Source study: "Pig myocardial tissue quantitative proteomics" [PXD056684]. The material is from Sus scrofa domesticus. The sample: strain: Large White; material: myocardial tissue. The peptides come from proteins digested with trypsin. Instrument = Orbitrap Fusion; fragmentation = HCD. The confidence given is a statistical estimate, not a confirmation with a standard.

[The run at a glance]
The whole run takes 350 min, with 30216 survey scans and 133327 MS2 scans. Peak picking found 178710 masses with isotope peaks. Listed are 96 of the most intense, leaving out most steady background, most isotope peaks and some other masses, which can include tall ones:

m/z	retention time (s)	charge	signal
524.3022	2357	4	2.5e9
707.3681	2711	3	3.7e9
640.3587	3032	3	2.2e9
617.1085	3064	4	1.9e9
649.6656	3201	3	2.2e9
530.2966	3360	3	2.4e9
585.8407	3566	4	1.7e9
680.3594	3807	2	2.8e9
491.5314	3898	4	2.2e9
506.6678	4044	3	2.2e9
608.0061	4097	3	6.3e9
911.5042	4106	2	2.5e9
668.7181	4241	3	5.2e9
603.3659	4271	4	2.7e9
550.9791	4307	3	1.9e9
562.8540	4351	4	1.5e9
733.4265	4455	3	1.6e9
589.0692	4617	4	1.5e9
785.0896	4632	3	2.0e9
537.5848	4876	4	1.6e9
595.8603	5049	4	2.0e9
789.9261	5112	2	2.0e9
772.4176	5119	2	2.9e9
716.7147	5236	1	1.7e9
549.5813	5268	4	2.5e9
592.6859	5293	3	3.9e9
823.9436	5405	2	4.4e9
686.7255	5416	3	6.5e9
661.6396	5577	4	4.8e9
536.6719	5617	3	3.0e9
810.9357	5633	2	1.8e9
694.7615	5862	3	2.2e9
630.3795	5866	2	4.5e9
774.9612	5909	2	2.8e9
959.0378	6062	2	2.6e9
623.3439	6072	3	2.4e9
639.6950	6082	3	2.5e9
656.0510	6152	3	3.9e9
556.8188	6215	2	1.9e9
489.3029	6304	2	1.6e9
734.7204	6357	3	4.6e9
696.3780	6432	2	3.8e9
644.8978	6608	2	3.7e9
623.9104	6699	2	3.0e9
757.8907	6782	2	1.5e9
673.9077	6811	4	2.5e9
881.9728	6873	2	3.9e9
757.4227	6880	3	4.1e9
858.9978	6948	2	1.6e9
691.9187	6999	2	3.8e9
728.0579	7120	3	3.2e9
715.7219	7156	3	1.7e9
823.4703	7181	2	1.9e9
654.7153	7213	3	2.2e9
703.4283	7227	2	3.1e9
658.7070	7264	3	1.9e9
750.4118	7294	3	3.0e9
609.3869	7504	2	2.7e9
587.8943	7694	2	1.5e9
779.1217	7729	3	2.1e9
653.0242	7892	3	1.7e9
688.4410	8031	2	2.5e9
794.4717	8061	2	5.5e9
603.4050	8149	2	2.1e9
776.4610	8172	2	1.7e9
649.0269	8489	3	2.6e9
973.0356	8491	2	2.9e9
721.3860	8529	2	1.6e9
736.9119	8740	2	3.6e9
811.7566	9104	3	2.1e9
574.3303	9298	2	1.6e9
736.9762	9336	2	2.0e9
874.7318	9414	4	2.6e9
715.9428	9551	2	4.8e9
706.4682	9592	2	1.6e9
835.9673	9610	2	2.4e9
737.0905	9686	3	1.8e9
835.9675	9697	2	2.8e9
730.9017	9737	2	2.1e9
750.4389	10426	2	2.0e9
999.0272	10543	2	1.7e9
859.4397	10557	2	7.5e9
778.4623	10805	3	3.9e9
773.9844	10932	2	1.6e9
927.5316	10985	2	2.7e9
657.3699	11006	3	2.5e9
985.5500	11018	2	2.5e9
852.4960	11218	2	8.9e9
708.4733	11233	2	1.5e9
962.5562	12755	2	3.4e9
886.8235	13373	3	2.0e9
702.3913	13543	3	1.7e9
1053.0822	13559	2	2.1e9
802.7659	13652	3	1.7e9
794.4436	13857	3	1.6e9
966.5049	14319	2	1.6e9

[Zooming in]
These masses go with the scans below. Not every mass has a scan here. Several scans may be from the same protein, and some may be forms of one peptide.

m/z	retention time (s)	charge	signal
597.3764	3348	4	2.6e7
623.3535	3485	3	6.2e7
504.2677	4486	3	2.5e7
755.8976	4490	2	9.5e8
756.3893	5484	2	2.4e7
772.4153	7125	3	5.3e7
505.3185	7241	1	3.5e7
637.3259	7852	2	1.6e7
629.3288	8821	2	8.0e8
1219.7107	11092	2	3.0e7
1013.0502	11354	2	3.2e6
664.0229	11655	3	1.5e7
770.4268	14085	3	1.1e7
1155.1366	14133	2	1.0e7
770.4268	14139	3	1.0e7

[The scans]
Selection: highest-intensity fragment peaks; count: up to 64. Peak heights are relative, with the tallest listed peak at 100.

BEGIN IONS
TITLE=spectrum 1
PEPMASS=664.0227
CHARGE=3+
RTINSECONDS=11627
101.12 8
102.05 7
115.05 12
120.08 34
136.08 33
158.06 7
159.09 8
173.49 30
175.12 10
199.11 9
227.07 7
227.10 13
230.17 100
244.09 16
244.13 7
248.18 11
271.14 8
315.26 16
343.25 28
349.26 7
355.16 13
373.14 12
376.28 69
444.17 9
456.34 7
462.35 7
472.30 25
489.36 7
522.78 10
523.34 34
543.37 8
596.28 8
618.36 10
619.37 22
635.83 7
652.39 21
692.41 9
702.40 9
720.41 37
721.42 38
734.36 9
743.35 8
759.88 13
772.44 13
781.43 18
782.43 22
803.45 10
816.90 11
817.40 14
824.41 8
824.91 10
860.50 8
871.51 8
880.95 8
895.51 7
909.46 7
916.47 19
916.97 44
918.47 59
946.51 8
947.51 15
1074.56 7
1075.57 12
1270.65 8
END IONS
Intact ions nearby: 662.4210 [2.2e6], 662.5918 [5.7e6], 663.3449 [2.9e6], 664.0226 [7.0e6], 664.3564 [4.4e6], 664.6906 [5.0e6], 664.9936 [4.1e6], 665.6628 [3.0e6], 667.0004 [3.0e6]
Possible identities: no reliable match

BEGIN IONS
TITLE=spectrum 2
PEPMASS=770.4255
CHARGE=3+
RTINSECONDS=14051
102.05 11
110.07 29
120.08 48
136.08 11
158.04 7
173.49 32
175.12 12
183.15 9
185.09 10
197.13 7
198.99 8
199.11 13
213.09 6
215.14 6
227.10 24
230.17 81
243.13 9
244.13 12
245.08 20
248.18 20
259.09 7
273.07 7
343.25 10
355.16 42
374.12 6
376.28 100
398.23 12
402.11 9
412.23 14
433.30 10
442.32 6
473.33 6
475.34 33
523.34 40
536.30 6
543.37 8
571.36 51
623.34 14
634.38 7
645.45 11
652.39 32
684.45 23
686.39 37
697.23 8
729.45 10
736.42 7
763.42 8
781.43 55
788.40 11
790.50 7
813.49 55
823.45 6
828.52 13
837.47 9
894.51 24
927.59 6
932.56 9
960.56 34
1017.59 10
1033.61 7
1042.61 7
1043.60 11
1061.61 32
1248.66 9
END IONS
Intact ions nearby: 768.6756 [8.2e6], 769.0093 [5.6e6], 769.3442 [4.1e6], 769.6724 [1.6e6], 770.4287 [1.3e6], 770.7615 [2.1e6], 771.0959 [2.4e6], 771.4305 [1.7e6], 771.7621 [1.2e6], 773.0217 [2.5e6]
Possible identities:
1. (tmt)-IK(succ)IEFTPEQIEEFK(tmt) - 90%
Ions assigned: E immonium 102.05; F immonium 120.08; int(TP) 199.11; int(IE-CO) 215.14; int(PE) 227.10; whole tag 230.17; int(IE) 243.13; int(EE) 259.09; b1 343.25; int(PEQ) 355.16; y1 376.28; y2 523.34; a2 543.37; b2 571.36; y3-H2O 634.38; y3 652.39; b3 684.45; y4-H2O 763.42; y4 781.43; b4 813.49; y5 894.51; a5 932.56; b5 960.56; a6 1033.61; b6-H2O 1043.60; b6 1061.61; y8 1248.66

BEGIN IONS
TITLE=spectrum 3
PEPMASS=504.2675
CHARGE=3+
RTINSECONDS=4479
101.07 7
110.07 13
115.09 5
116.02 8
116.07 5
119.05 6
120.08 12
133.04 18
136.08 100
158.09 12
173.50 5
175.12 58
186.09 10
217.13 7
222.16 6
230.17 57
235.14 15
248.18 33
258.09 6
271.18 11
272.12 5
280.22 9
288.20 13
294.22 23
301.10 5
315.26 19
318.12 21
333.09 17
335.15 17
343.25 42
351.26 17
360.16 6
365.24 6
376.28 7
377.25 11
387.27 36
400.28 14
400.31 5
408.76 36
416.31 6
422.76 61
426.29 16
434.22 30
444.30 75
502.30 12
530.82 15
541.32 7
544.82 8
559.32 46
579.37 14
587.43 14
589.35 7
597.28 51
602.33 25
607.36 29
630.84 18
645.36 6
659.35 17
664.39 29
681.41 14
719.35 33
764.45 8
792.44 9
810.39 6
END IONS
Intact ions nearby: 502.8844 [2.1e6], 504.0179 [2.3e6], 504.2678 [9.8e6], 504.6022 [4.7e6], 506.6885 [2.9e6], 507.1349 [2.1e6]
Possible identities:
1. (tmt)-ITYGQC(cam)GDVLR - 99%
Ions assigned: Q immonium 101.07; C(cam) immonium 133.04; Y immonium 136.08; y1-NH3 158.09; y1 175.12; int(GQ) 186.09; whole tag 230.17; y2-NH3 271.18; int(GDV) 272.12; y2 288.20; a1 315.26; int(C(cam)GD) 333.09; b1 343.25; y3 387.27; a2 416.31; b2-H2O 426.29; b2 444.30; y4 502.30; y5 559.32; a3 579.37; b3-H2O 589.35; b3 607.36; b4 664.39; y6 719.35; a5 764.45; b5 792.44

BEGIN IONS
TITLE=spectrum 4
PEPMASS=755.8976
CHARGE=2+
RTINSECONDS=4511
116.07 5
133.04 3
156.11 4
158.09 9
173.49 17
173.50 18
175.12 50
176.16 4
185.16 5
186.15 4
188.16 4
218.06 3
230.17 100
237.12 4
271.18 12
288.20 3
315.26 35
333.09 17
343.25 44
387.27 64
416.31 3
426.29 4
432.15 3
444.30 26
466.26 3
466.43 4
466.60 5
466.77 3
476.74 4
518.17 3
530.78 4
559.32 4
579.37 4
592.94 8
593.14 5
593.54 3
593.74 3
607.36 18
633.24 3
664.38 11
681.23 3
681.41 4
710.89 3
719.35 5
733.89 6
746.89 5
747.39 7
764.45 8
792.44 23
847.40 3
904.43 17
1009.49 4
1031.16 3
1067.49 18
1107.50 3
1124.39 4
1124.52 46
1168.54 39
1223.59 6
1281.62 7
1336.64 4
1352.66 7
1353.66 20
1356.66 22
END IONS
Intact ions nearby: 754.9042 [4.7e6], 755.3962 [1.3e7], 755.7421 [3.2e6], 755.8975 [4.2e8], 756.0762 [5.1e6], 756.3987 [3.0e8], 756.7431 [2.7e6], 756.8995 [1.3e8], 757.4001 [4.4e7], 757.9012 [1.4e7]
The same neutral mass as scan 3, in a different charge state. Recurring here: that scan's b3, b4, b5, y1, y2, y3, y5 and y6.
Possible identities:
1. (tmt)-ITYGQC(cam)GDVLR - 99%
Ions assigned: C(cam) immonium 133.04; y1-NH3 158.09; y1 175.12; int(C(cam)G) 218.06; whole tag 230.17; y2-NH3 271.18; y2 288.20; a1 315.26; int(C(cam)GD) 333.09; b1 343.25; y3 387.27; a2 416.31; b2-H2O 426.29; int(C(cam)GDV) 432.15; b2 444.30; y5 559.32; a3 579.37; b3 607.36; b4 664.38; y6 719.35; precursor-H2O 2+ 746.89; precursor-NH3 2+ 747.39; a5 764.45; b5 792.44; y7 847.40; y8 904.43; b7 1009.49; y9 1067.49; b8-NH3 1107.50; b8 1124.52; y10 1168.54; b9 1223.59

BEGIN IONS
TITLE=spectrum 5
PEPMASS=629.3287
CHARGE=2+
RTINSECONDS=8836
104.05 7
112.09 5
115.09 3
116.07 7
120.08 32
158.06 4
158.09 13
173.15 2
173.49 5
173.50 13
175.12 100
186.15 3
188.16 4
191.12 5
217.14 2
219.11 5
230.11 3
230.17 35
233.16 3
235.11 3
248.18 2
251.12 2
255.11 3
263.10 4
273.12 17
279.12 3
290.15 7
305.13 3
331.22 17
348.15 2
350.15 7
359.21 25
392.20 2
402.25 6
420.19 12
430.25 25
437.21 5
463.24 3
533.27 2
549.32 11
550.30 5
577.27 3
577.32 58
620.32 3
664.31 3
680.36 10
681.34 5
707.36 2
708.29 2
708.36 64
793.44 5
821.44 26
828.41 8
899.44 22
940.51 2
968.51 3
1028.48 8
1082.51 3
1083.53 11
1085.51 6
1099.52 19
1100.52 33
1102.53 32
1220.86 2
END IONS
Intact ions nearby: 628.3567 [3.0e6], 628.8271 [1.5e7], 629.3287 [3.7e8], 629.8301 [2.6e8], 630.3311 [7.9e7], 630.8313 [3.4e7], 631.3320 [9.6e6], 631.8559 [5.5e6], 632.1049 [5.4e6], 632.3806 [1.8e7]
Possible identities:
1. (tmt)-EAFMLFDR - 99%
Ions assigned: M immonium 104.05; R-NH3 immonium 112.09; F immonium 120.08; y1-NH3 158.09; y1 175.12; int(AF-CO) 191.12; int(AF) 219.11; whole tag 230.17; int(FD-CO) 235.11; int(FM-CO) 251.12; int(FD) 263.10; y2-NH3 273.12; int(FM) 279.12; y2 290.15; a1 331.22; int(AFM) 350.15; b1 359.21; int(FML) 392.20; a2 402.25; y3-NH3 420.19; b2 430.25; y3 437.21; int(AFML) 463.24; y4-NH3 533.27; a3 549.32; y4 550.30; b3 577.32; precursor-H2O 2+ 620.32; y5-NH3 664.31; a4 680.36; y5 681.34; b4 708.36; a5 793.44; b5 821.44; y6 828.41; y7 899.44; a6 940.51; b6 968.51; b7 1083.53

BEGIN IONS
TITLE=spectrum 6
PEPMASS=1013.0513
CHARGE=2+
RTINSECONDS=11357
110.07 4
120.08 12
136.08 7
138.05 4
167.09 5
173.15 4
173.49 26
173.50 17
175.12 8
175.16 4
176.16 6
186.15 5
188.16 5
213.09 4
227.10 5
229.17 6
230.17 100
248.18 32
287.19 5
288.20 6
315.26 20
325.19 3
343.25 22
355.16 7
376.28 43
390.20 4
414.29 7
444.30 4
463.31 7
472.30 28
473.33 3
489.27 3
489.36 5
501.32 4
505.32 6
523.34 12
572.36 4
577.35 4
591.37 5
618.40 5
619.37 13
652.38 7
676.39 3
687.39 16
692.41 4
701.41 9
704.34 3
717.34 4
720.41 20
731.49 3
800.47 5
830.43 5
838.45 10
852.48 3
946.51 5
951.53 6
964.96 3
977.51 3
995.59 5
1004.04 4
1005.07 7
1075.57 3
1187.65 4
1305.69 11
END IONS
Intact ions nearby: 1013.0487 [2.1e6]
Against scan 2, the neutral mass is about 284.17 Da lighter. The peaks in common include that scan's b1, y1, y2 and y3.
Possible identities:
1. (tmt)-IEFTPEQIE(cam)EFK(tmt) - 75%
Ions assigned: F immonium 120.08; whole tag 230.17; a1 315.26; b1 343.25; int(PEQ) 355.16; y1 376.28; a2 444.30; b2 472.30; y2 523.34; a3 591.37; b3 619.37; y3 652.38; a4 692.41; b4 720.41; y4 838.45; b6 946.51; y5 951.53; precursor-H2O 2+ 1004.04; b8 1187.65; y8 1305.69

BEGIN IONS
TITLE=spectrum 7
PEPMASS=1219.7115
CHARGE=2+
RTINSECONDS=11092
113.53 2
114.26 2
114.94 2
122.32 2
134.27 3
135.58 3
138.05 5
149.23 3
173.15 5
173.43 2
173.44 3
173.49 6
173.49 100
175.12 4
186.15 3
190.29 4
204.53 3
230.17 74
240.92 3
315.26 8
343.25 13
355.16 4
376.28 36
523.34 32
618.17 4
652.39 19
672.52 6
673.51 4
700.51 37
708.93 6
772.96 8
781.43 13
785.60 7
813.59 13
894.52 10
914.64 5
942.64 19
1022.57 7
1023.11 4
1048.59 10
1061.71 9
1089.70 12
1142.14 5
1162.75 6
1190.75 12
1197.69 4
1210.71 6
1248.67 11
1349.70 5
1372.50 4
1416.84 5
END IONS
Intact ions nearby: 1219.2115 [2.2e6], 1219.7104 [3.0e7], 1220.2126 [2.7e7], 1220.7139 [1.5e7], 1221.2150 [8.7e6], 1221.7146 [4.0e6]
Relative to scan 2, this peptide measures about 129.15 Da heavier. Shared peaks include scan 2's b1, y1, y2, y3, y4, y5 and y8. Moved by the same mass: scan 2's b2 to 700.51, b3 to 813.59, b4 to 942.64, b5 to 1089.70, b6 to 1190.75.
Possible identities:
1. (tmt)-IK(tmt)IEFTPEQIEEFK(tmt) - 99%
Ions assigned: whole tag 230.17; a1 315.26; b1 343.25; int(PEQ) 355.16; y1 376.28; y2 523.34; y3 652.39; a2 672.52; b2 700.51; b8 2+ 708.93; b9 2+ 772.96; y4 781.43; a3 785.60; b3 813.59; y5 894.52; a4 914.64; b4 942.64; y6 1022.57; y13 2+ 1048.59; a5 1061.71; b5 1089.70; a6 1162.75; b6 1190.75; precursor-H2O 2+ 1210.71; y8 1248.67; y9 1349.70; b8 1416.84

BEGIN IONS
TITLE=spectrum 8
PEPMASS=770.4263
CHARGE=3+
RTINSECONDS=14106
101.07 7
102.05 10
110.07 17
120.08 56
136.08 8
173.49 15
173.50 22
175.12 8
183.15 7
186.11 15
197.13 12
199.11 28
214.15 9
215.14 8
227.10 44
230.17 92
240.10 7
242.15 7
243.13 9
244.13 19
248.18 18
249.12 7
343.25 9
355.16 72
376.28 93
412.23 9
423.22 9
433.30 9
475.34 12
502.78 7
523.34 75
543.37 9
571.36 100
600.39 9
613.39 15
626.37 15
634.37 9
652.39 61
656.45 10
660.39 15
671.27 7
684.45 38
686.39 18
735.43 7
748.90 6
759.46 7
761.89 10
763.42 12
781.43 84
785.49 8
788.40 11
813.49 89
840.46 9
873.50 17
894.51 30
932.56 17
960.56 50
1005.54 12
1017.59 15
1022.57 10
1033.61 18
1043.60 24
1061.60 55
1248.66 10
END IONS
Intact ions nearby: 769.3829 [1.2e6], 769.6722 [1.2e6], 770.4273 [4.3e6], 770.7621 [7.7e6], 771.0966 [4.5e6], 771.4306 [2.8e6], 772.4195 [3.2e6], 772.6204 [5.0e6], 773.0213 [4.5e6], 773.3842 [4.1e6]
Same precursor as scan 2. Shared peaks include that scan's b5, b6, y1, y2, y3, y4, y5 and y8.
Possible identities:
1. (tmt)-IK(succ)IEFTPEQIEEFK(tmt) - 90%
Ions assigned: Q immonium 101.07; E immonium 102.05; F immonium 120.08; int(TP) 199.11; int(QI-CO) 214.15; int(IE-CO) 215.14; int(PE) 227.10; whole tag 230.17; int(QI) 242.15; int(IE) 243.13; int(FT) 249.12; b1 343.25; int(PEQ) 355.16; y1 376.28; y6-H2O 2+ 502.78; y2 523.34; a2 543.37; b2 571.36; y3-H2O 634.37; y3 652.39; a3 656.45; b3 684.45; y10 2+ 748.90; y4-H2O 763.42; y4 781.43; a4 785.49; b4 813.49; y5 894.51; a5 932.56; b5 960.56; y6-NH3 1005.54; y6 1022.57; a6 1033.61; b6-H2O 1043.60; b6 1061.60; y8 1248.66

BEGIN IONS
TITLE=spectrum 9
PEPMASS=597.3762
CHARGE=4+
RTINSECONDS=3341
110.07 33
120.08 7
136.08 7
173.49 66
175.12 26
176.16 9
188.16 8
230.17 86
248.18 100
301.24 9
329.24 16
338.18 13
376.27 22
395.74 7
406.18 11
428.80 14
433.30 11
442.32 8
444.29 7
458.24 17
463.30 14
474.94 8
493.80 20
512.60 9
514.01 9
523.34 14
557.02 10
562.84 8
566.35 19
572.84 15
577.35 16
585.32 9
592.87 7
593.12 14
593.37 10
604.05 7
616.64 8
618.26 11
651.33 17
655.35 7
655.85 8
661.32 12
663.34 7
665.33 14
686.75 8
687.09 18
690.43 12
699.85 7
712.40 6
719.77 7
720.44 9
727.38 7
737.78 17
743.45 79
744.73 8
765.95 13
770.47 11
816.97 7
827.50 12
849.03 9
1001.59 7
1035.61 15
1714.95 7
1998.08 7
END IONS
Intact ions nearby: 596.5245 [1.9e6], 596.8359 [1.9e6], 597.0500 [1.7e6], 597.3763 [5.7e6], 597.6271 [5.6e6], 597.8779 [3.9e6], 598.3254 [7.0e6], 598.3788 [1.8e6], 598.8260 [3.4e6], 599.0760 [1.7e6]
Possible identities:
1. (tmt)-VLGK(tmt)PK(tmt)QEELNSK(tmt) - 99%
Ions assigned: whole tag 230.17; a1 301.24; b1 329.24; y1 376.27; b4 2+ 428.80; b2 442.32; y2 463.30; b8 3+ 523.34; b9 3+ 566.35; y3 577.35; precursor-H2O 4+ 592.87; precursor-NH3 4+ 593.12; precursor-NH3 4+ isotope 593.37; b10 3+ 604.05; y12 3+ 686.75; y12 3+ isotope 687.09; y4 690.43; y9 2+ 765.95; b9 2+ 849.03

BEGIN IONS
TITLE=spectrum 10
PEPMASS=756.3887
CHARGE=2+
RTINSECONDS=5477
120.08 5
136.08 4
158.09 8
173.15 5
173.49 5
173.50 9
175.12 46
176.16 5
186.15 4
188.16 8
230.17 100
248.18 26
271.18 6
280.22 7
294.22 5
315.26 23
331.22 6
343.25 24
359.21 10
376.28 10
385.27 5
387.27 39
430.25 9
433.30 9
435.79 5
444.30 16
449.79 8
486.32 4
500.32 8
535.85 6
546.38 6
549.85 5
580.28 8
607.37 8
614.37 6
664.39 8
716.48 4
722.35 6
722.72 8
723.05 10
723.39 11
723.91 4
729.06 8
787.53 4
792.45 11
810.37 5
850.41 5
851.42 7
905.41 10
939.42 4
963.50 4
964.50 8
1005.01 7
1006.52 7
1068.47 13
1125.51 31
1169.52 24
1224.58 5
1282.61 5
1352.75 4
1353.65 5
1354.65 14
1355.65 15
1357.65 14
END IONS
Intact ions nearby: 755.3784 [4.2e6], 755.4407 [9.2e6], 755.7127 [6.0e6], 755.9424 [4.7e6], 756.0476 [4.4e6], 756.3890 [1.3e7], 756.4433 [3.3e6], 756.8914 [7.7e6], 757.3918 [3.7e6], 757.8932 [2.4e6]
Against scan 3, the neutral mass is about 0.98 Da heavier. Shared peaks include scan 3's b1, b2, b3, b4, y1 and y3.
Possible identities:
1. (tmt)-ITYGQ(deam)C(cam)GDVLR - 55%
Ions assigned: Y immonium 136.08; y1-NH3 158.09; y1 175.12; whole tag 230.17; y2-NH3 271.18; a1 315.26; b1 343.25; y3 387.27; b2 444.30; b3 607.37; b4 664.39; y8 905.41; y9 1068.47; b8 1125.51; y10 1169.52; b9 1224.58

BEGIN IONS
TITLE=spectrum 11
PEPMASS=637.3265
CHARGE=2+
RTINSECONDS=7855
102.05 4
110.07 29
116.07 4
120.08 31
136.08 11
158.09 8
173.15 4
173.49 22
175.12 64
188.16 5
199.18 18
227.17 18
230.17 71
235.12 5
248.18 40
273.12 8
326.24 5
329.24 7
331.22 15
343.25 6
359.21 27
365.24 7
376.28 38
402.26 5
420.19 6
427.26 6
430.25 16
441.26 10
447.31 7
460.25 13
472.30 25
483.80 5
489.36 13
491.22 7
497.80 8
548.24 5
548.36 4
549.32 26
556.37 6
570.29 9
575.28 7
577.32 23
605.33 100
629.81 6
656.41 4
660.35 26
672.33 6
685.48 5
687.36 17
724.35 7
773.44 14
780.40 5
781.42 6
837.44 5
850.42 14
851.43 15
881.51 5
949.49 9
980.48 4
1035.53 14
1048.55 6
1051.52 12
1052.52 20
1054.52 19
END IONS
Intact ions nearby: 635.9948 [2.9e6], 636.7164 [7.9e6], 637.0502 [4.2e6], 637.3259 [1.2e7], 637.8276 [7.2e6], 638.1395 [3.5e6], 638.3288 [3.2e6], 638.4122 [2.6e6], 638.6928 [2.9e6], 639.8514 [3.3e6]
Compared with scan 5, this peptide measures about 16.00 Da heavier. Shared peaks include scan 5's b1, b2, b3 and y1. Moved by the same mass: scan 5's b4 to 724.35, b5 to 837.44.
Possible identities:
1. (tmt)-EAFM(ox)LFDR - 99%
Ions assigned: E immonium 102.05; F immonium 120.08; y1-NH3 158.09; y1 175.12; whole tag 230.17; y2-NH3 273.12; a1 331.22; b1 359.21; a2 402.26; y3-NH3 420.19; b2 430.25; a3 549.32; b3 577.32; precursor-CH4SO 2+ 605.33; b4-CH4SO 660.35; b4 724.35; b5-CH4SO 773.44; y6-CH4SO 780.40; b5 837.44; b7-CH4SO 1035.53

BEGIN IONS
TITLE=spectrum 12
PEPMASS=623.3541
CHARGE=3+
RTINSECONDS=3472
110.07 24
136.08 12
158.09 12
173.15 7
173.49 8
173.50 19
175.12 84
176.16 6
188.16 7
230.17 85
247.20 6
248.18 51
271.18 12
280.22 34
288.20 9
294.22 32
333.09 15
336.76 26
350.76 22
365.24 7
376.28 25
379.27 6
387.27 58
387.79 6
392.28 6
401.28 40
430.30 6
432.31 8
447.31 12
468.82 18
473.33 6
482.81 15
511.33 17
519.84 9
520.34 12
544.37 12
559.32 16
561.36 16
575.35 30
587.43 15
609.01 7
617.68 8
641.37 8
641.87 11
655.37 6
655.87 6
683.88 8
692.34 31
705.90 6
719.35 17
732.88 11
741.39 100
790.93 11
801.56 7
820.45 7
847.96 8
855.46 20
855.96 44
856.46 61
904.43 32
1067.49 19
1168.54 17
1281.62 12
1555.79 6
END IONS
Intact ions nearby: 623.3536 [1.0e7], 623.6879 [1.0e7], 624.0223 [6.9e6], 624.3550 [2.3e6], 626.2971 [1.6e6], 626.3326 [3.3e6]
Relative to scan 3, this peptide measures about 357.26 Da heavier. Recurring here: that scan's y1, y2, y3, y5 and y6. Shifted by that mass: scan 3's b2 to 801.56 (b3 here).
Possible identities:
1. (tmt)-K(tmt)ITYGQC(cam)GDVLR - 99%
Ions assigned: Y immonium 136.08; y1-NH3 158.09; y1 175.12; whole tag 230.17; y2-NH3 271.18; y2 288.20; b1 2+ 294.22; int(C(cam)GD) 333.09; b2 2+ 350.76; y3 387.27; b3-H2O 2+ 392.28; b3 2+ 401.28; b4 2+ 482.81; b5 2+ 511.33; y5 559.32; b6 2+ 575.35; b1 587.43; precursor-NH3 3+ 617.68; b7 2+ 655.37; b7 2+ isotope 655.87; b8 2+ 683.88; y6 719.35; b9-NH3 2+ 732.88; b9 2+ 741.39; b10 2+ 790.93; b3 801.56; y8 904.43; y9 1067.49; y10 1168.54; y11 1281.62

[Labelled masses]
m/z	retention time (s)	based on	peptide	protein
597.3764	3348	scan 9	(tmt)-VLGK(tmt)PK(tmt)QEELNSK(tmt)	MYL3
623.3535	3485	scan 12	(tmt)-K(tmt)ITYGQC(cam)GDVLR	MYL3
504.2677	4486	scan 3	(tmt)-ITYGQC(cam)GDVLR	MYL3
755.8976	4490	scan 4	(tmt)-ITYGQC(cam)GDVLR	MYL3
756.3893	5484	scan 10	(tmt)-ITYGQ(deam)C(cam)GDVLR (uncertain)	MYL3, if the peptide is right
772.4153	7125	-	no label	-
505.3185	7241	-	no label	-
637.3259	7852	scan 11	(tmt)-EAFM(ox)LFDR	MYL3
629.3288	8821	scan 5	(tmt)-EAFMLFDR	MYL3
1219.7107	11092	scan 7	(tmt)-IK(tmt)IEFTPEQIEEFK(tmt)	MYL3
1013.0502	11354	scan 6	(tmt)-IEFTPEQIE(cam)EFK(tmt) (uncertain)	MYL3, if the peptide is right
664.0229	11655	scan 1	no label	-
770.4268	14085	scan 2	(tmt)-IK(succ)IEFTPEQIEEFK(tmt)	MYL3
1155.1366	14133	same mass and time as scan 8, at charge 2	(tmt)-IK(succ)IEFTPEQIEEFK(tmt)	MYL3
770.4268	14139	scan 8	(tmt)-IK(succ)IEFTPEQIEEFK(tmt)	MYL3

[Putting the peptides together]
- Scans 2, 3, 4, 5, 7, 8, 9, 11 and 12: 5 peptides of Myosin light chain 3 (MYL3, A0A8D1E7N7). These scans cover residues 85-106, 113-124 and 138-150 of its 238 residues. Scans 6 and 10 may belong here too.